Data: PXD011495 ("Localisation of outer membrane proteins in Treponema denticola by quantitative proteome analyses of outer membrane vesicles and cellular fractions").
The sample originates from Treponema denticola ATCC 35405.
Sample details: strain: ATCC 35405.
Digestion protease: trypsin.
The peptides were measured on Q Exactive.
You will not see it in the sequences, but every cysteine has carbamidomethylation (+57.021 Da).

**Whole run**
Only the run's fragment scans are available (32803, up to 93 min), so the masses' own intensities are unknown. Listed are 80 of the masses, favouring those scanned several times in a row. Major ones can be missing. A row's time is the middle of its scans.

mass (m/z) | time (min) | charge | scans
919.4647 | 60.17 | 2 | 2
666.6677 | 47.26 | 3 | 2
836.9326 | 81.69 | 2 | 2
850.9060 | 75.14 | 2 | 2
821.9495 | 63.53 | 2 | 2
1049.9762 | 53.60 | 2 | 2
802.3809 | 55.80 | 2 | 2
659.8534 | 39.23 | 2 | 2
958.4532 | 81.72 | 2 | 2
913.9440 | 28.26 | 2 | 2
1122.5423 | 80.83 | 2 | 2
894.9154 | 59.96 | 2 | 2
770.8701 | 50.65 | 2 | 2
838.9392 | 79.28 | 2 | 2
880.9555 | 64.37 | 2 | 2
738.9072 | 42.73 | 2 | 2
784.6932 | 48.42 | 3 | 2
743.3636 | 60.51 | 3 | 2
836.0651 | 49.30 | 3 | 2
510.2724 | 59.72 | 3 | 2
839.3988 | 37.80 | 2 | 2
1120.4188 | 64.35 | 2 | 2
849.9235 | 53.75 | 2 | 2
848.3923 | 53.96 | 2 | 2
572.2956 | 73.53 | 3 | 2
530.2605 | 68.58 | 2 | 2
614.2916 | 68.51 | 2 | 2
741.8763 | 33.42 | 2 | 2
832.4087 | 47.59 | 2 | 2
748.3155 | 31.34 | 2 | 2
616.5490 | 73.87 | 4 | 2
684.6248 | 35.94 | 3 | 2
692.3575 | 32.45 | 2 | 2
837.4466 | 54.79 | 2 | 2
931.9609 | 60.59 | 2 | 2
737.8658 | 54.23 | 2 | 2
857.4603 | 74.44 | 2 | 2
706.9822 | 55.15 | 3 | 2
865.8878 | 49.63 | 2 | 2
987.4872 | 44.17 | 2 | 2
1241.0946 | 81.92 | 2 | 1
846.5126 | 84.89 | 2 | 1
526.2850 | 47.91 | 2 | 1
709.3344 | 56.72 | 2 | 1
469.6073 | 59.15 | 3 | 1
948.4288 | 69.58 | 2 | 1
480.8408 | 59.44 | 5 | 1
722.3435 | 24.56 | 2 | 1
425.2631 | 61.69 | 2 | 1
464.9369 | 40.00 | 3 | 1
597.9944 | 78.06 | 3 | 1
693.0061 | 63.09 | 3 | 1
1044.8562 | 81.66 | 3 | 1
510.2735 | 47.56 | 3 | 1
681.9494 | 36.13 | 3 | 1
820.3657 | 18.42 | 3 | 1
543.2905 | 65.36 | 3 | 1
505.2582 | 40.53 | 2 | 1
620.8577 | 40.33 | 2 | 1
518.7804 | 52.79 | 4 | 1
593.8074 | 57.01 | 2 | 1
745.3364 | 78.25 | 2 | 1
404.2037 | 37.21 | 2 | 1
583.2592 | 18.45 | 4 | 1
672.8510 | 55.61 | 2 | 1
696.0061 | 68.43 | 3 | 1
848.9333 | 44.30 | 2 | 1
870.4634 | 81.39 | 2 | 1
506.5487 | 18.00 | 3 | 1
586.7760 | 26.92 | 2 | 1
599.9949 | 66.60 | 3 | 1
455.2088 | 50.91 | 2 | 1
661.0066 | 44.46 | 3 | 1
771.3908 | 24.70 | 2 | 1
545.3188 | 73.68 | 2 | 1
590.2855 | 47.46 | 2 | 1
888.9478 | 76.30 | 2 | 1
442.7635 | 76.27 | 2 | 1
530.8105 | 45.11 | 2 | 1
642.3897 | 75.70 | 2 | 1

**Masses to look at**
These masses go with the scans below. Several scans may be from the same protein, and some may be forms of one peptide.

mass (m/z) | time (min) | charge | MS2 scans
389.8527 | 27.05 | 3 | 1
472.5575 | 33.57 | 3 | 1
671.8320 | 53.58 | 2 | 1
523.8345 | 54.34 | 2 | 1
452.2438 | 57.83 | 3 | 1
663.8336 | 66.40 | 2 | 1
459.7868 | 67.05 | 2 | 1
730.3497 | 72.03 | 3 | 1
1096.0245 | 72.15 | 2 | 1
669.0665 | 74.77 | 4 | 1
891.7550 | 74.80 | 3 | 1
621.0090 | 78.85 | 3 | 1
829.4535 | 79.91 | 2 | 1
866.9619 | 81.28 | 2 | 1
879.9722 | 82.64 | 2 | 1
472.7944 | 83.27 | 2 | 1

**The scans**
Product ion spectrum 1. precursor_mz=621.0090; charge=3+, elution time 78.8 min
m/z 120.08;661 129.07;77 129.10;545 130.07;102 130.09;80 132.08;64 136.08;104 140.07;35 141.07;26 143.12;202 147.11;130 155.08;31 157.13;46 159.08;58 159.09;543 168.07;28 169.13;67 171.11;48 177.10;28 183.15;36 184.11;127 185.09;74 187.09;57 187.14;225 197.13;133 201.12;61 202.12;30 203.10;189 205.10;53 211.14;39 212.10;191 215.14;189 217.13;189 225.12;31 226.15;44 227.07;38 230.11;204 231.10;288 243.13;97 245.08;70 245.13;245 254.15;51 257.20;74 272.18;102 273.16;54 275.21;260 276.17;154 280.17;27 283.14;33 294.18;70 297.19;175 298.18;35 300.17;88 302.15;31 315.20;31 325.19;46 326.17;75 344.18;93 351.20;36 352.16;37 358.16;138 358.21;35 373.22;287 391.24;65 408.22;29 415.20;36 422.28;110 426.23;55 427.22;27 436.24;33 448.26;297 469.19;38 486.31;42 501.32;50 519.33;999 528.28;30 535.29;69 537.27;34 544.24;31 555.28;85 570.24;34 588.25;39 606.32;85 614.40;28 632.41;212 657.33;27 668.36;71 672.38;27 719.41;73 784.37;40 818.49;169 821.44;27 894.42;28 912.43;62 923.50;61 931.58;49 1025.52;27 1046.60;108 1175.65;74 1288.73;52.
Fragment assignments: y1 at 147.11, y2 at 275.21, y3 at 422.28, y4 at 519.33, y5 at 632.41, y6 at 818.49, y7 at 931.58, y8 at 1046.60, y9 at 1175.65, y10 at 1288.73, b2 at 129.07, b3 at 230.11, y1-H2O at 129.10, y1-NH3 at 130.09, y2-H2O at 257.20, y4-H2O at 501.32, b3-H2O at 212.10, b4-H2O at 325.19, b5-H2O at 426.23, b6-H2O at 555.28, b7-H2O at 668.36, b9-H2O at 912.43, b10-H2O at 1025.52, a3 at 202.12, int(LTE-H2O) at 326.17, int(LTE) at 344.18, int(LED) at 358.16, int(LPF) at 358.21, int(PFK) at 373.22, int(DIW) at 415.20, int(DIWL) at 528.28, int(EDIW) at 544.24, F immonium at 120.08, W immonium at 159.09
Peptide: AGTLTELEDIWLPFKK
Confidence: 99%
From: Tex protein, putative (TDE_1012, Q73NY8)

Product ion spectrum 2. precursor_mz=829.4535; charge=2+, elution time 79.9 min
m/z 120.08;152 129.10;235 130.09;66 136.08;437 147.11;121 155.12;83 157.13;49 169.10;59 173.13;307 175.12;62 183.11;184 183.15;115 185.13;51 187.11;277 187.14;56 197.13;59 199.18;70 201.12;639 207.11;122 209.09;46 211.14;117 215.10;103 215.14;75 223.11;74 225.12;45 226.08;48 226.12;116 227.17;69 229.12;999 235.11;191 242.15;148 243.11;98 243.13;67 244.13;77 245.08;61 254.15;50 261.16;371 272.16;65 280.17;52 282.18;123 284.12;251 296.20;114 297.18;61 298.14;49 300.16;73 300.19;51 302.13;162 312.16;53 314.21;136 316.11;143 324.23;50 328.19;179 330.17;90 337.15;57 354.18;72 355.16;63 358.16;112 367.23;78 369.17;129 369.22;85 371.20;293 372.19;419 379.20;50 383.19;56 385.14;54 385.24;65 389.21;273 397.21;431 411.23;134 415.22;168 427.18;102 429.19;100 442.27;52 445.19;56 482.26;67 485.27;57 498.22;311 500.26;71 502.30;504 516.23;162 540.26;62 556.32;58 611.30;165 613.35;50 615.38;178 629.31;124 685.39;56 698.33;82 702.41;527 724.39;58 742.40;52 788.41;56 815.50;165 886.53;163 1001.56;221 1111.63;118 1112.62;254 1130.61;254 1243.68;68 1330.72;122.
Fragment assignments: y1 at 147.11, y2 at 261.16, y3 at 389.21, y4 at 502.30, y5 at 615.38, y6 at 702.41, y7 at 815.50, y8 at 886.53, y9 at 1001.56, y10 at 1130.61, y11 at 1243.68, y12 at 1330.72, b2 at 229.12, b3 at 328.19, b4 at 415.22, y1-H2O at 129.10, y1-NH3 at 130.09, y2-NH3 at 244.13, y3-H2O at 371.20, y3-NH3 at 372.19, y4-NH3 at 485.27, y6-NH3 at 685.39, b4-H2O at 397.21, a2 at 201.12, a3 at 300.19, int(AI-CO) at 157.13, int(VS-H2O) at 169.10, int(AI) at 185.13, int(VS) at 187.11, int(LL-CO) at 199.18, int(DV) at 215.10, int(IE-CO) at 215.14, int(IE-H2O) at 225.12, int(LL) at 227.17, int(LQ) at 242.15, int(QN) at 243.11, int(IE) at 243.13, int(ED) at 245.08, int(AIS-H2O) at 254.15, int(AIS) at 272.16, int(DVS-H2O) at 284.12, int(ISL-H2O) at 296.20, int(DAI) at 300.16, int(DVS) at 302.13, int(ISL) at 314.21, int(EDA) at 316.11, int(SIE) at 330.17, int(IED) at 358.16, int(AISL) at 385.24, int(SLLQ) at 442.27, int(SIED) at 445.19
Peptide: IDVSIEDAISLLQNK
Confidence: 99%
From: Tex protein, putative (TDE_1012, Q73NY8)

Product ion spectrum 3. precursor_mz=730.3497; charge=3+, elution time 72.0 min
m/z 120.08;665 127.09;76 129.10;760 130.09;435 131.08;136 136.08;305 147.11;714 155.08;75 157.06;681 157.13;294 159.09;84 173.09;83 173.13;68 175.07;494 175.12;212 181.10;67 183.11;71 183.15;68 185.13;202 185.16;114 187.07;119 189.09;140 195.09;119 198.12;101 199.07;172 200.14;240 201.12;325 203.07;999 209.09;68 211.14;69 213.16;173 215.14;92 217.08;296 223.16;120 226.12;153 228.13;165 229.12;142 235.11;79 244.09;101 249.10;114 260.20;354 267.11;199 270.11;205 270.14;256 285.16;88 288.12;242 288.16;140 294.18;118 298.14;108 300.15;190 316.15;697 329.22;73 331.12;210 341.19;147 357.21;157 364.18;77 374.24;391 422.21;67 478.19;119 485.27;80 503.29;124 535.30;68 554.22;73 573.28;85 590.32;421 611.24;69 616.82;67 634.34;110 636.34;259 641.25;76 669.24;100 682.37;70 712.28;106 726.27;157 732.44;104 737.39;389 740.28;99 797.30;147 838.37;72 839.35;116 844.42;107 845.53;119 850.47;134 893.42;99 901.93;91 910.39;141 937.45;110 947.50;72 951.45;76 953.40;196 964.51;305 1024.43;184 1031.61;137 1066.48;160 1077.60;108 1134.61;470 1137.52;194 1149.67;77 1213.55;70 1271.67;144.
Fragment assignments: y1 at 147.11, y2 at 260.20, y3 at 374.24, y4 at 503.29, y5 at 590.32, y6 at 737.39, y7 at 850.47, y8 at 964.51, y9 at 1077.60, y10 at 1134.61, y11 at 1271.67, y11^2 at 636.34, y15^2 at 844.42, y16^2 at 901.93, y17^2 at 937.45, b2 at 203.07, b3 at 316.15, y1-H2O at 129.10, y1-NH3 at 130.09, y3-NH3 at 357.21, y4-H2O at 485.27, y16-NH3^2 at 893.42, b3-H2O at 298.14, a2 at 175.07, a3 at 288.16, int(TA-H2O) at 155.08, int(LA-CO) at 157.13, int(TA) at 173.09, int(LA) at 185.13, int(AD) at 187.07, int(DT-CO) at 189.09, int(HG) at 195.09, int(DT-H2O) at 199.07, int(IN-CO) at 200.14, int(DL-CO) at 201.12, int(DT) at 217.08, int(IN) at 228.13, int(DL) at 229.12, int(FS) at 235.11, int(EN) at 244.09, int(EH-H2O) at 249.10, int(EH) at 267.11, int(ADT-H2O) at 270.11, int(GIN) at 285.16, int(ADT) at 288.12, int(DLA) at 300.15, int(SEN) at 331.12, int(HGIN) at 422.21, int(FSEN) at 478.19, F immonium at 120.08
Peptide: SDLADTADEHGINIFSENLK
Confidence: 99%
From: Tex protein, putative (TDE_1012, Q73NY8)

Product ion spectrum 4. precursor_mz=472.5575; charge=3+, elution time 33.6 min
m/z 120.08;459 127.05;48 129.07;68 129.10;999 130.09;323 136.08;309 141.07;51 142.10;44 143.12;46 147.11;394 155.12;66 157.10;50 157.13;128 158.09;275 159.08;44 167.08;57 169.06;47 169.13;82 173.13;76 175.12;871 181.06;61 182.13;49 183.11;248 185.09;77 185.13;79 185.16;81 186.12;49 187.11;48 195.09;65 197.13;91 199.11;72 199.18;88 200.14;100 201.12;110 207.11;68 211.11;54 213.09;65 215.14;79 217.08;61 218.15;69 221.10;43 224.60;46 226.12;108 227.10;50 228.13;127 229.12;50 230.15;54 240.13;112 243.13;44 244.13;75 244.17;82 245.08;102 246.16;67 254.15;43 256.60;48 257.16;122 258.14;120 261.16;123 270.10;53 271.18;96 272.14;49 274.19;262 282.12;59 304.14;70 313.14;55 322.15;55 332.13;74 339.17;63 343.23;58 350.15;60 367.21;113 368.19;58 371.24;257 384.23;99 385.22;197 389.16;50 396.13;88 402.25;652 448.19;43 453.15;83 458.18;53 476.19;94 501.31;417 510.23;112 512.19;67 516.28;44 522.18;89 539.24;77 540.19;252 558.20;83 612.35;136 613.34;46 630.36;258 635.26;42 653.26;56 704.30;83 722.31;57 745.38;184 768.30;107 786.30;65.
Fragment assignments: y1 at 175.12, y2 at 274.19, y3 at 402.25, y4 at 501.31, y5 at 630.36, y6 at 745.38, b5 at 558.20, b8^2 at 458.18, y1-NH3 at 158.09, y2-NH3 at 257.16, y3-H2O at 384.23, y3-NH3 at 385.22, y5-H2O at 612.35, b2-CH4SO at 213.09, b3-CH4SO at 350.15, b3-H2O at 396.13, b4-H2O at 453.15, b5-H2O at 540.19, b7-CH4SO at 722.31, b7-H2O at 768.30, int(GSL-H2O) at 240.13, int(GSL) at 258.14, int(HGS) at 282.12
Peptide: EM[Oxidation]HGSLDEVQVR
Confidence: 99%
From: Tex protein, putative (TDE_1012, Q73NY8)

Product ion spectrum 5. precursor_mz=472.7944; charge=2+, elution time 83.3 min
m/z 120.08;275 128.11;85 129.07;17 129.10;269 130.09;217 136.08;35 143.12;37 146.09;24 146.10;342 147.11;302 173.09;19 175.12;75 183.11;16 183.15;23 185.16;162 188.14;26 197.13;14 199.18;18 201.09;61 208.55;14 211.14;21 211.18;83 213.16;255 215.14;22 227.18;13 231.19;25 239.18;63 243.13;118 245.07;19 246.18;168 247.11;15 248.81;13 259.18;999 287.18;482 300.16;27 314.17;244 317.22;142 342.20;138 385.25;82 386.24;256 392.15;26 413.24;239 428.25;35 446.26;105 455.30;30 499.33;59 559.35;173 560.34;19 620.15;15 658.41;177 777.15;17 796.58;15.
Fragment assignments: y1 at 147.11, y2 at 246.18, y3 at 317.22, y4 at 446.26, y5 at 559.35, y6 at 658.41, b2 at 287.18, b3 at 386.24, b4 at 499.33, y1-H2O at 129.10, y1-NH3 at 130.09, y4-H2O at 428.25, a1 at 146.10, a2 at 259.18, int(EA-CO) at 173.09, int(LV-CO) at 185.16, int(EA) at 201.09, int(LV) at 213.16, int(LE-CO) at 215.14, int(LE) at 243.13, int(EAV) at 300.16, int(LEA) at 314.17, int(VLE) at 342.20, int(VLEA) at 413.24, F immonium at 120.08
Peptide: [Delta:H(2)C(2)]-FLVLEAVK
Confidence: 85%
Alternative assignments: something unlisted 15%
From: Tex protein, putative (TDE_1012, Q73NY8)

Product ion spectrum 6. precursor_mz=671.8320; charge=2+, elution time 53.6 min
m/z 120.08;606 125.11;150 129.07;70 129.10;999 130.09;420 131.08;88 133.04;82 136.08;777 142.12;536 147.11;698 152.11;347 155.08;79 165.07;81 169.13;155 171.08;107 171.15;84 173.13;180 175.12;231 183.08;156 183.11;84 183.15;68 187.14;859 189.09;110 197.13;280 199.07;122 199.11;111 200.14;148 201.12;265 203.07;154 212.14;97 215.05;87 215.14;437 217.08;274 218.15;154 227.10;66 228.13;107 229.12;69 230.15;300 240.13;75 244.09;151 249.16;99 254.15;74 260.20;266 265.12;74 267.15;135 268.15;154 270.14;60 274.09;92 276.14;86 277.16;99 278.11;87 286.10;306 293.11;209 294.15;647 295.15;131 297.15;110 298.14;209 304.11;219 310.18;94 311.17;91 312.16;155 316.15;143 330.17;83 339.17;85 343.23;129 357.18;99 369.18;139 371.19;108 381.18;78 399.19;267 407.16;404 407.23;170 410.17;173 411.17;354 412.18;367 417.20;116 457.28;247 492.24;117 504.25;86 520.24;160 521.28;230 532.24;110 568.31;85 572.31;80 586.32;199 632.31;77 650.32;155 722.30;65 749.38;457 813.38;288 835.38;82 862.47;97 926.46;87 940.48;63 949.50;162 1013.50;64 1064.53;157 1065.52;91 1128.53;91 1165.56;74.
Fragment assignments: y1 at 147.11, y2 at 294.15, y3 at 407.23, y4 at 521.28, y5 at 650.32, y6 at 813.38, y7 at 926.46, y8 at 1013.50, y9 at 1128.53, b2 at 215.14, b3 at 330.17, b4 at 417.20, y1-H2O at 129.10, y1-NH3 at 130.09, y2-CH4SO at 230.15, y2-H2O at 276.14, y3-CH4SO at 343.23, y4-CH4SO at 457.28, y4-NH3 at 504.25, y5-CH4SO at 586.32, y5-H2O at 632.31, y6-CH4SO at 749.38, y7-CH4SO at 862.47, y8-CH4SO at 949.50, b2-H2O at 197.13, b3-H2O at 312.16, b4-H2O at 399.19, a2 at 187.14, int(TDS-H2O) at 286.10, int(DSL-H2O) at 298.14, int(TDS) at 304.11, int(DSL) at 316.15, int(ENI-H2O) at 339.17, int(ENI) at 357.18, int(YEN) at 407.16, int(LYEN) at 520.24, Y immonium at 136.08
Peptide: LTDSLYENIM[Oxidation]K
Confidence: 99%
From: Tex protein, putative (TDE_1012, Q73NY8)

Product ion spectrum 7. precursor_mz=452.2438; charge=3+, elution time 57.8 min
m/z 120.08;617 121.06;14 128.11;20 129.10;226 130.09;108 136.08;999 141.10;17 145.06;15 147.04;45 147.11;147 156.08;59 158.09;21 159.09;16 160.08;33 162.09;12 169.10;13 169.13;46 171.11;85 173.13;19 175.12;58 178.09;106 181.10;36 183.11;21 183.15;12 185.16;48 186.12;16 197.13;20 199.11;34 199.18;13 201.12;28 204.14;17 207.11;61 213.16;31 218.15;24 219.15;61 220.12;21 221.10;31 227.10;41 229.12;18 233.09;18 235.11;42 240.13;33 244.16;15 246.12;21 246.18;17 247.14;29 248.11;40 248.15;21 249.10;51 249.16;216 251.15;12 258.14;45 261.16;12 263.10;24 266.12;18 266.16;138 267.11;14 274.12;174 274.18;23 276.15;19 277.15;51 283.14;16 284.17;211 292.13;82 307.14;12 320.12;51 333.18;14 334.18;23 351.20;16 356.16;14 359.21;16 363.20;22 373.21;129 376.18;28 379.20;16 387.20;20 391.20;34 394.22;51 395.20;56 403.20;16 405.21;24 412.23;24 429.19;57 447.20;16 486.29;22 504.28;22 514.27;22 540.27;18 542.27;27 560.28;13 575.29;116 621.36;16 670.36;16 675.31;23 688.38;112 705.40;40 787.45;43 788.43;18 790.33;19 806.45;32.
Fragment assignments: y1 at 147.11, y2 at 284.17, y3 at 412.23, y4 at 575.29, y5 at 688.38, y6 at 787.45, y6^2 at 394.22, b2 at 277.15, b3 at 334.18, y1-H2O at 129.10, y1-NH3 at 130.09, y2-H2O at 266.16, y3-NH3 at 395.20, b4-H2O at 403.20, a2 at 249.16, int(GS) at 145.06, int(LG) at 171.11, int(VI-CO) at 185.16, int(SF-CO) at 207.11, int(VI) at 213.16, int(FV-CO) at 219.15, int(SF) at 235.11, int(LGS-H2O) at 240.13, int(FV) at 247.14, int(LGS) at 258.14, int(QH) at 266.12, int(YQ) at 292.13, int(GSFV) at 391.20, int(IYQ) at 405.21, int(YQH) at 429.19, int(VIYQ) at 504.28, int(IYQH) at 542.27, F immonium at 120.08, Y immonium at 136.08
Peptide: YLGSFVIYQHK
Confidence: 99%
From: Tex protein, putative (TDE_1012, Q73NY8)

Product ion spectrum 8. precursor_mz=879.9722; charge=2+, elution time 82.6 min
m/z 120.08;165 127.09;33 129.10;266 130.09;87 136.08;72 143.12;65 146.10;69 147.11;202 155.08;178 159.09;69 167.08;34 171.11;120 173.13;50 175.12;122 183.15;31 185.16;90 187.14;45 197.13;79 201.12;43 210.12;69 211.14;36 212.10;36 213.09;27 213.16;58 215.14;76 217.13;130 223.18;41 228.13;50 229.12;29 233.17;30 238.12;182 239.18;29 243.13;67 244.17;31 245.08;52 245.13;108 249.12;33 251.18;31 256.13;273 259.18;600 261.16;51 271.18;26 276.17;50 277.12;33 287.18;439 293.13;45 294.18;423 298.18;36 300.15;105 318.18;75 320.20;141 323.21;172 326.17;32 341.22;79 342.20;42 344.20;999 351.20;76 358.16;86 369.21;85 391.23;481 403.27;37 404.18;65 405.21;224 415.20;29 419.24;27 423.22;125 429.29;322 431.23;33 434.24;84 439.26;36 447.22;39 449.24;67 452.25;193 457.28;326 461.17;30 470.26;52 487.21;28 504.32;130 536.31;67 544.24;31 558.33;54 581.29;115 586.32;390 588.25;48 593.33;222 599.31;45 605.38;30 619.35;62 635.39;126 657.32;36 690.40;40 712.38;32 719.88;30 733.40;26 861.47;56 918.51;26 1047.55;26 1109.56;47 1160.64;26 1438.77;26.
Fragment assignments: y1 at 147.11, y2 at 294.18, y3 at 391.23, y4 at 504.32, y5 at 690.40, y7 at 918.51, y8 at 1047.55, y9 at 1160.64, b2 at 155.08, b3 at 256.13, b4 at 369.21, b5 at 470.26, b6 at 599.31, b7 at 712.38, y1-H2O at 129.10, y1-NH3 at 130.09, y2-H2O at 276.17, b3-H2O at 238.12, b4-H2O at 351.20, b5-H2O at 452.25, b6-H2O at 581.29, a2 at 127.09, a3 at 228.13, a4 at 341.22, int(LED) at 358.16, int(DIW) at 415.20, int(ELED) at 487.21, int(EDIW) at 544.24, F immonium at 120.08, W immonium at 159.09
Peptide: [Delta:H(2)C(2)]-AGTLTELEDIWLPFK
Confidence: 85%
Alternative assignments: something unlisted 15%
From: Tex protein, putative (TDE_1012, Q73NY8)

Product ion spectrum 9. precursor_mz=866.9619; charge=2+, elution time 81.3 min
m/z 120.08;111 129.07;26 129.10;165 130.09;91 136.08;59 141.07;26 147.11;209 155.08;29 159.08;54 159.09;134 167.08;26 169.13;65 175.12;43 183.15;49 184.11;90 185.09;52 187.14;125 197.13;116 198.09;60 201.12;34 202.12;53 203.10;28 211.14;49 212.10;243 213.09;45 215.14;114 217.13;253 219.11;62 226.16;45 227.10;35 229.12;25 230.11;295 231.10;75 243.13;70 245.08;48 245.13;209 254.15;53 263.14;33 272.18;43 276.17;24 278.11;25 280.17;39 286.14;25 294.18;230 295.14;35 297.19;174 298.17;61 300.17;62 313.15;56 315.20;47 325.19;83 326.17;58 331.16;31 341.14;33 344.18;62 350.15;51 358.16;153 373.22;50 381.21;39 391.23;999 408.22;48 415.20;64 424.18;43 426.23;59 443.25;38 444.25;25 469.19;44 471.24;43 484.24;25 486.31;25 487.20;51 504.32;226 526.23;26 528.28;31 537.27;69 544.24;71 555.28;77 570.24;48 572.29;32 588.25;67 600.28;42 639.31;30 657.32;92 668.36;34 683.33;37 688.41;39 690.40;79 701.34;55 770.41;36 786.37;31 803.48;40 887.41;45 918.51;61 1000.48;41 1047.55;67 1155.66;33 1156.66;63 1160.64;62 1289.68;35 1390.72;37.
Relative to scan 8, the neutral mass is about 26.02 Da lighter. The peaks in common include scan 8's y1, y2, y3, y4, y5, y7, y8 and y9. Moved by the same mass: scan 8's b2 to 129.07, b3 to 230.11, b5 to 444.25.
Fragment assignments: y1 at 147.11, y2 at 294.18, y3 at 391.23, y4 at 504.32, y5 at 690.40, y6 at 803.48, y7 at 918.51, y8 at 1047.55, y9 at 1160.64, y10 at 1289.68, y11 at 1390.72, b2 at 129.07, b3 at 230.11, b5 at 444.25, y1-H2O at 129.10, y1-NH3 at 130.09, y2-H2O at 276.17, y3-H2O at 373.22, y4-H2O at 486.31, b3-H2O at 212.10, b4-H2O at 325.19, b5-H2O at 426.23, b6-H2O at 555.28, b7-H2O at 668.36, a3 at 202.12, int(GT-H2O) at 141.07, int(GT) at 159.08, int(LP-CO) at 183.15, int(TL-CO) at 187.14, int(TL-H2O) at 197.13, int(DI-CO) at 201.12, int(TE-CO) at 203.10, int(LP) at 211.14, int(TE-H2O) at 213.09, int(TL) at 215.14, int(PF-CO) at 217.13, int(DI) at 229.12, int(TE) at 231.10, int(EL) at 243.13, int(ED) at 245.08, int(PF) at 245.13, int(IW-CO) at 272.18, int(IW) at 300.17, int(LTE-H2O) at 326.17, int(LTE) at 344.18, int(LED) at 358.16, int(DIW) at 415.20, int(LEDI) at 471.24, int(ELED) at 487.20, int(EDIW) at 544.24, F immonium at 120.08, W immonium at 159.09
Peptide: AGTLTELEDIWLPFK
Confidence: 99%
From: Tex protein, putative (TDE_1012, Q73NY8)

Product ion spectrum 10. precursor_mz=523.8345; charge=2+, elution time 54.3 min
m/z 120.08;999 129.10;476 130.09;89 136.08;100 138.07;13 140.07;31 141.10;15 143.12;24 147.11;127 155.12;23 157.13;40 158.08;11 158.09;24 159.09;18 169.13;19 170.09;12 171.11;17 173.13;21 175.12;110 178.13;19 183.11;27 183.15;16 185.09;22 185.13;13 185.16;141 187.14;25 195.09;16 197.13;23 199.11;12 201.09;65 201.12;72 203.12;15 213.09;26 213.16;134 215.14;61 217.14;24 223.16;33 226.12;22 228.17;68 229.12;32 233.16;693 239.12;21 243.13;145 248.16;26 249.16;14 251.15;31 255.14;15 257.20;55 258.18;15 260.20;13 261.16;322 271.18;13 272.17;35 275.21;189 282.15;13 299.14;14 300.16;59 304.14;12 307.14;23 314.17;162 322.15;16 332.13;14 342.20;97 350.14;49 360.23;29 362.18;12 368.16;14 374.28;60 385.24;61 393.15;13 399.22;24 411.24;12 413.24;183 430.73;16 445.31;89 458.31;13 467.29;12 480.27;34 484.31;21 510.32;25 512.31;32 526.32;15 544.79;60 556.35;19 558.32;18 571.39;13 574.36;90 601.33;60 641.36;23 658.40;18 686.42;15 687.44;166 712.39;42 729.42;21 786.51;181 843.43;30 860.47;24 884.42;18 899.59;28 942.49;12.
Fragment assignments: y1 at 147.11, y2 at 275.21, y3 at 374.28, y4 at 445.31, y5 at 574.36, y6 at 687.44, y7 at 786.51, y8 at 899.59, b2 at 261.16, b3 at 360.23, y1-H2O at 129.10, y1-NH3 at 130.09, y2-H2O at 257.20, y2-NH3 at 258.18, y5-H2O at 556.35, y7-NH3^2 at 385.24, a2 at 233.16, int(AV-CO) at 143.12, int(AV) at 171.11, int(LV-CO) at 185.16, int(EA) at 201.09, int(LV) at 213.16, int(LE-CO) at 215.14, int(VK) at 228.17, int(LE) at 243.13, int(EAV-H2O) at 282.15, int(EAV) at 300.16, int(LEA) at 314.17, int(VLE) at 342.20, int(VLEA) at 413.24, F immonium at 120.08
Peptide: FLVLEAVKK
Confidence: 99%
From: Tex protein, putative (TDE_1012, Q73NY8)

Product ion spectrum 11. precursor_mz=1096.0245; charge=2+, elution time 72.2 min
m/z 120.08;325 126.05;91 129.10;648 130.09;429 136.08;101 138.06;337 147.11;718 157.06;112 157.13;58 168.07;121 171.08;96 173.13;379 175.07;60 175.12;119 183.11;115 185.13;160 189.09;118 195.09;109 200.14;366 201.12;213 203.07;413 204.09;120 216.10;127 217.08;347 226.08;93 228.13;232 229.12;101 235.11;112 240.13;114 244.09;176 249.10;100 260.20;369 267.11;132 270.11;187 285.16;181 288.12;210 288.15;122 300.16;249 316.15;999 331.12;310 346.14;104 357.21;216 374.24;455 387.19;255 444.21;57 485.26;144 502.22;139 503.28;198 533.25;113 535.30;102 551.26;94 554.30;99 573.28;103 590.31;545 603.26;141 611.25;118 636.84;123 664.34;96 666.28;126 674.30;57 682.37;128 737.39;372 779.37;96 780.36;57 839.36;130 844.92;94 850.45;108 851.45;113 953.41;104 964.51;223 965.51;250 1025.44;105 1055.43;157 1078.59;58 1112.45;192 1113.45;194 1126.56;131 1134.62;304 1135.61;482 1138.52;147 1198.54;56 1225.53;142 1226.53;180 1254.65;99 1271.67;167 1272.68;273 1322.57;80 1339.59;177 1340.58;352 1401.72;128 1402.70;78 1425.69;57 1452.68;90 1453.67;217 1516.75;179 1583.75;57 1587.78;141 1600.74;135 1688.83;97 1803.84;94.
Fragment assignments: y1 at 147.11, y2 at 260.20, y3 at 374.24, y4 at 503.28, y5 at 590.31, y6 at 737.39, y8 at 965.51, y9 at 1078.59, y10 at 1135.61, y11 at 1272.68, y11^2 at 636.84, y12 at 1401.72, y13 at 1516.75, y14 at 1587.78, y15 at 1688.83, y15^2 at 844.92, y16 at 1803.84, b2 at 203.07, b3 at 316.15, b4 at 387.19, b5 at 502.22, b6 at 603.26, b7 at 674.30, b10 at 1055.43, b11 at 1112.45, b12 at 1225.53, b13 at 1340.58, b14 at 1453.67, b15 at 1600.74, y1-H2O at 129.10, y1-NH3 at 130.09, y3-NH3 at 357.21, y4-H2O at 485.26, y5-NH3 at 573.28, y11-H2O at 1254.65, b13-H2O at 1322.57, a2 at 175.07, a3 at 288.15, int(LA-CO) at 157.13, int(LA) at 185.13, int(DT-CO) at 189.09, int(HG) at 195.09, int(NL-CO) at 200.14, int(DL-CO) at 201.12, int(EN-CO) at 216.10, int(DT) at 217.08, int(EN-H2O) at 226.08, int(NL) at 228.13, int(DL) at 229.12, int(FS) at 235.11, int(EN) at 244.09, int(EH-H2O) at 249.10, int(EH) at 267.11, int(ADT-H2O) at 270.11, int(ADT) at 288.12, int(DLA) at 300.16, int(SEN) at 331.12, int(SENL) at 444.21, F immonium at 120.08, b11 13C at 1113.45, b12 13C at 1226.53
Peptide: SDLADTADEHGIN[Deamidated]IFSENLK picked at isotope +1
Confidence: 90%
From: Tex protein, putative (TDE_1012, Q73NY8)

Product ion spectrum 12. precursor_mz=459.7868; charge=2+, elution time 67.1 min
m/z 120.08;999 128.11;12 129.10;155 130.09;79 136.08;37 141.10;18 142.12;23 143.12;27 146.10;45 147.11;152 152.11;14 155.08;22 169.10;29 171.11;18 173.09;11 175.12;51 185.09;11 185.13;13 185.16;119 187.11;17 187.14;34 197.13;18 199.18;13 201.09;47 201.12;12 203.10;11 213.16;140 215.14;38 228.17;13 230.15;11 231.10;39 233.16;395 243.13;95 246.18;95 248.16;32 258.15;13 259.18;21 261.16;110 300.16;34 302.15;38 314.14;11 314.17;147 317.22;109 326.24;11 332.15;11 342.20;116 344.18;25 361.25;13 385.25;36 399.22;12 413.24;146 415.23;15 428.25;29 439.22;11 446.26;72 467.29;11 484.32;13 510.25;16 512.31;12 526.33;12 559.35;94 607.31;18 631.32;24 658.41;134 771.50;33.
Compared with scan 5, the neutral mass is about 26.02 Da lighter. Shared peaks include scan 5's y1, y2, y3, y4, y5 and y6. Shifted by that mass: that scan's b2 to 261.16.
Fragment assignments: y1 at 147.11, y2 at 246.18, y3 at 317.22, y4 at 446.26, y5 at 559.35, y6 at 658.41, y7 at 771.50, b2 at 261.16, y1-H2O at 129.10, y1-NH3 at 130.09, y2-H2O at 228.17, y4-H2O at 428.25, a2 at 233.16, int(AV-CO) at 143.12, int(AV) at 171.11, int(EA-CO) at 173.09, int(LV-CO) at 185.16, int(EA) at 201.09, int(LV) at 213.16, int(LE-CO) at 215.14, int(LE) at 243.13, int(EAV) at 300.16, int(LEA) at 314.17, int(LVL) at 326.24, int(VLE) at 342.20, int(VLEA) at 413.24, F immonium at 120.08
Peptide: FLVLEAVK
Confidence: 99%
From: Tex protein, putative (TDE_1012, Q73NY8)

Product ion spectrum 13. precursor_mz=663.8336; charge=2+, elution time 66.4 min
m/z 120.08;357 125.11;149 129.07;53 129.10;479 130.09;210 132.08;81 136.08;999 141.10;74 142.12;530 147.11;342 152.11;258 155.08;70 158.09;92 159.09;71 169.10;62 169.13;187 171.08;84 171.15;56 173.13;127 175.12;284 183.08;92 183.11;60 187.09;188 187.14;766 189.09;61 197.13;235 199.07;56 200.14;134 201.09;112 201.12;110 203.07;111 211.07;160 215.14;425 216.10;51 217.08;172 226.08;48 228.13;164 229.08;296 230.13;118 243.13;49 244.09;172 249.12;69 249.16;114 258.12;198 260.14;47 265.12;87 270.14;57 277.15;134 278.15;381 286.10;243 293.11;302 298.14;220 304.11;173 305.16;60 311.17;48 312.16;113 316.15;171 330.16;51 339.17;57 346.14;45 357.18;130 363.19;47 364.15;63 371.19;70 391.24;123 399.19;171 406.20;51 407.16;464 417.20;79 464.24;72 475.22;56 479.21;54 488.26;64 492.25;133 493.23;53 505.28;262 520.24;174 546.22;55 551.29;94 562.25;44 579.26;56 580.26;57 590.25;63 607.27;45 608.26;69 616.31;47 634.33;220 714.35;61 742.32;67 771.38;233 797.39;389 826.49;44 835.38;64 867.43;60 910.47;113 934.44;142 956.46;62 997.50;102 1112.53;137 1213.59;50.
Relative to scan 6, the neutral mass is about 16.00 Da lighter. The peaks in common include that scan's b2, b3, b4 and y1. Shifted by that mass: that scan's y2 to 278.15, y3 to 391.24, y4 to 505.28, y5 to 634.33, y6 to 797.39.
Fragment assignments: y1 at 147.11, y2 at 278.15, y3 at 391.24, y4 at 505.28, y5 at 634.33, y6 at 797.39, y7 at 910.47, y8 at 997.50, y9 at 1112.53, y10 at 1213.59, b2 at 215.14, b3 at 330.16, b4 at 417.20, y1-H2O at 129.10, y1-NH3 at 130.09, y2-H2O at 260.14, y4-NH3 at 488.26, b2-H2O at 197.13, b3-H2O at 312.16, b4-H2O at 399.19, a2 at 187.14, int(TDS-H2O) at 286.10, int(DSL-H2O) at 298.14, int(TDS) at 304.11, int(DSL) at 316.15, int(ENI-H2O) at 339.17, int(ENI) at 357.18, int(LYE) at 406.20, int(YEN) at 407.16, int(DSLY) at 479.21, int(SLYE) at 493.23, int(LYEN) at 520.24, Y immonium at 136.08
Peptide: LTDSLYENIMK
Confidence: 99%
From: Tex protein, putative (TDE_1012, Q73NY8)

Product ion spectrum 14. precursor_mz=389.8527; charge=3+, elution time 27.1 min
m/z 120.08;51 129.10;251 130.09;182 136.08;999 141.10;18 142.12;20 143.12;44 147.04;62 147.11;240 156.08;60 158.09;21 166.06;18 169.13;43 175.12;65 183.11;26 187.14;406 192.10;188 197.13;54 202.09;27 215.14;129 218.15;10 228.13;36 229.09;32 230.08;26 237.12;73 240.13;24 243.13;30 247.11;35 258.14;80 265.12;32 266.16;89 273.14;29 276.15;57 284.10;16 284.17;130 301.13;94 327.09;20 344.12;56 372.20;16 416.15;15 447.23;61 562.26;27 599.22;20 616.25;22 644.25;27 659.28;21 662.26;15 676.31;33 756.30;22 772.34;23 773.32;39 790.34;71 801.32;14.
Fragment assignments: y1 at 147.11, y2 at 284.17, y3 at 447.23, y4 at 562.26, y5 at 676.31, y6 at 790.34, b2 at 265.12, y1-H2O at 129.10, y1-NH3 at 130.09, y2-H2O at 266.16, y5-NH3 at 659.28, y6-H2O at 772.34, y6-NH3 at 773.32, b2-H2O at 247.11, a2 at 237.12, int(TL-CO) at 187.14, int(TL-H2O) at 197.13, int(TL) at 215.14, int(LN) at 228.13, int(NN) at 229.09, int(ND) at 230.08, int(YH-CO) at 273.14, int(YH) at 301.13, int(NND) at 344.12, int(DYH) at 416.15, Y immonium at 136.08
Peptide: YTLNNDYHK
Confidence: 99%
From: Tex protein, putative (TDE_1012, Q73NY8)

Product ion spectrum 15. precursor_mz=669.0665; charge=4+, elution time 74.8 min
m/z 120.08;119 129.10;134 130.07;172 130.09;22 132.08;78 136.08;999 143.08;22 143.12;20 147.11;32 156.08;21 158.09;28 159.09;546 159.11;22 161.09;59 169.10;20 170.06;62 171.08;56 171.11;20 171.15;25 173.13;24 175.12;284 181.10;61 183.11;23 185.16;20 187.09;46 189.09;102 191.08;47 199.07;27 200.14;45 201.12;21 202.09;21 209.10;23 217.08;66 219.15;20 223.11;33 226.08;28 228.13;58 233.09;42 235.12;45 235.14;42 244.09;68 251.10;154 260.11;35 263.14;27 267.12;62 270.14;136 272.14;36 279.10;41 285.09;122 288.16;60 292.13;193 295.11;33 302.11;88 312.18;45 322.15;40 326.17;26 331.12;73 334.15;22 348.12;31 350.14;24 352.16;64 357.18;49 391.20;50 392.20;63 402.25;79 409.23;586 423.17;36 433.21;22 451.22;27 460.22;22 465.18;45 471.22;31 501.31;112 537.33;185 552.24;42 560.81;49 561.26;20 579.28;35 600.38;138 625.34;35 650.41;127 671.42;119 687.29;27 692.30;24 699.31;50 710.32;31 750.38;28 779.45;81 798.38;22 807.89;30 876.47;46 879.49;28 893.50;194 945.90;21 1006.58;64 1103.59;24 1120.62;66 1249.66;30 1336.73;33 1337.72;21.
Fragment assignments: y1 at 175.12, y2 at 312.18, y3 at 409.23, y4 at 537.33, y5 at 650.41, y6 at 779.45, y7 at 893.50, y8 at 1006.58, y9 at 1120.62, y9^2 at 560.81, y10 at 1249.66, y10^2 at 625.34, y12^2 at 750.38, y13^2 at 807.89, b2 at 189.09, b3 at 288.16, b4 at 451.22, b5 at 579.28, b6 at 710.32, y1-NH3 at 158.09, y3-NH3 at 392.20, y7-NH3 at 876.47, y9-NH3 at 1103.59, b2-H2O at 171.08, b3-H2O at 270.14, b4-H2O at 433.21, b5-H2O at 561.26, b6-H2O at 692.30, a2 at 161.09, int(SE-H2O) at 199.07, int(NL-CO) at 200.14, int(SE) at 217.08, int(YS-CO) at 223.11, int(EN-H2O) at 226.08, int(NL) at 228.13, int(YS-H2O) at 233.09, int(PH) at 235.12, int(VY-CO) at 235.14, int(EN) at 244.09, int(YS) at 251.10, int(QM) at 260.11, int(VY) at 263.14, int(MY-CO) at 267.12, int(DY) at 279.10, int(YQ) at 292.13, int(MY) at 295.11, int(WD) at 302.11, int(SEN) at 331.12, int(ENL) at 357.18, int(VYQ) at 391.20, int(YQM) at 423.17, int(YWD) at 465.18, int(ENLN) at 471.22, Y immonium at 136.08, W immonium at 159.09
Peptide: TSVYQMYWDYSENLNEIKPHR
Confidence: 99%
From: Tex protein, putative (TDE_1012, Q73NY8)

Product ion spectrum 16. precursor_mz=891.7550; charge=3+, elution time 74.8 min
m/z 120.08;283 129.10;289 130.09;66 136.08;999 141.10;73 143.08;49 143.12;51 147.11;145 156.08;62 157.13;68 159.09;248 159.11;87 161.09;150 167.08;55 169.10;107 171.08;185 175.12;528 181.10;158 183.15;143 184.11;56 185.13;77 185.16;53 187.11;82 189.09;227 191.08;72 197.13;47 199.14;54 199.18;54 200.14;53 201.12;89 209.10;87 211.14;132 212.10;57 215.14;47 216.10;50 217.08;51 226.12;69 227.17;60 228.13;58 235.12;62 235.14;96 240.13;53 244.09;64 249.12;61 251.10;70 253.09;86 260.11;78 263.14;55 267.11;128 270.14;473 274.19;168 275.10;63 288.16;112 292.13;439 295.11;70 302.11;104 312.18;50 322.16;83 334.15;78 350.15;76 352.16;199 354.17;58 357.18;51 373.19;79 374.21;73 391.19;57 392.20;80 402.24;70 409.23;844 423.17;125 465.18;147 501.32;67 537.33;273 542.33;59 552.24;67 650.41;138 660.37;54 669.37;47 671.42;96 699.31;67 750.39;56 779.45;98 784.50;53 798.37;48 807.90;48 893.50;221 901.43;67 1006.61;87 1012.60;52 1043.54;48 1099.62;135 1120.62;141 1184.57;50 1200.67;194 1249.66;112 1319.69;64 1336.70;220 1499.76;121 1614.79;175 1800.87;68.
Same neutral mass as scan 15, at another charge and at about the same time. Recurring here: that scan's y4, y5, y6, y7, y9, y10, y12^2 and y13^2.
Fragment assignments: y1 at 175.12, y2 at 312.18, y3 at 409.23, y4 at 537.33, y5 at 650.41, y6 at 779.45, y7 at 893.50, y9 at 1120.62, y10 at 1249.66, y11 at 1336.70, y12 at 1499.76, y12^2 at 750.39, y13 at 1614.79, y13^2 at 807.90, y14 at 1800.87, b2 at 189.09, b3 at 288.16, y3-NH3 at 392.20, b2-H2O at 171.08, b3-H2O at 270.14, a2 at 161.09, int(SV-CO) at 159.11, int(SV-H2O) at 169.10, int(SV) at 187.11, int(NL-CO) at 200.14, int(EN-CO) at 216.10, int(SE) at 217.08, int(NL) at 228.13, int(PH) at 235.12, int(VY-CO) at 235.14, int(EN) at 244.09, int(QM) at 260.11, int(VY) at 263.14, int(MY-CO) at 267.11, int(YQ) at 292.13, int(MY) at 295.11, int(WD) at 302.11, int(ENL) at 357.18, int(VYQ) at 391.19, int(YQM) at 423.17, int(YWD) at 465.18, Y immonium at 136.08, W immonium at 159.09
Peptide: TSVYQMYWDYSENLNEIKPHR
Confidence: 99%
From: Tex protein, putative (TDE_1012, Q73NY8)

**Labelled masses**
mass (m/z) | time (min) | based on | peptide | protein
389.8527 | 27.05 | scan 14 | YTLNNDYHK | Tex protein, putative (Q73NY8)
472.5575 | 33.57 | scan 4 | EM[Oxidation]HGSLDEVQVR | Tex protein, putative (Q73NY8)
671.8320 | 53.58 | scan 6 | LTDSLYENIM[Oxidation]K | Tex protein, putative (Q73NY8)
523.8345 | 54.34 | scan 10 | FLVLEAVKK | Tex protein, putative (Q73NY8)
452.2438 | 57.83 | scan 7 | YLGSFVIYQHK | Tex protein, putative (Q73NY8)
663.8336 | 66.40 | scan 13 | LTDSLYENIMK | Tex protein, putative (Q73NY8)
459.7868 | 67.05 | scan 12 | FLVLEAVK | Tex protein, putative (Q73NY8)
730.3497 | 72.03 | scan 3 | SDLADTADEHGINIFSENLK | Tex protein, putative (Q73NY8)
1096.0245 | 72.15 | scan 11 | SDLADTADEHGIN[Deamidated]IFSENLK picked at isotope +1 | Tex protein, putative (Q73NY8)
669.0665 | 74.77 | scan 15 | TSVYQMYWDYSENLNEIKPHR | Tex protein, putative (Q73NY8)
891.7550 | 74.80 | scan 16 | TSVYQMYWDYSENLNEIKPHR | Tex protein, putative (Q73NY8)
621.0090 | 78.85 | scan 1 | AGTLTELEDIWLPFKK | Tex protein, putative (Q73NY8)
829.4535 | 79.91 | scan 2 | IDVSIEDAISLLQNK | Tex protein, putative (Q73NY8)
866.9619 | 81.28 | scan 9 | AGTLTELEDIWLPFK | Tex protein, putative (Q73NY8)
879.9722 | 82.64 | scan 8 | [Delta:H(2)C(2)]-AGTLTELEDIWLPFK | Tex protein, putative (Q73NY8)
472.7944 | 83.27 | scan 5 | [Delta:H(2)C(2)]-FLVLEAVK | Tex protein, putative (Q73NY8)

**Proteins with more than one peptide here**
- Scans 1, 2, 3, 4, 5, 6, 7, 8, 9, 10, 11, 12, 13, 14, 15 and 16: 11 peptides of Tex protein, putative (TDE_1012, Q73NY8). These scans cover residues 55-66, 95-121, 220-240, 257-280, 301-320, 355-365 and 371-379 of its 817 residues.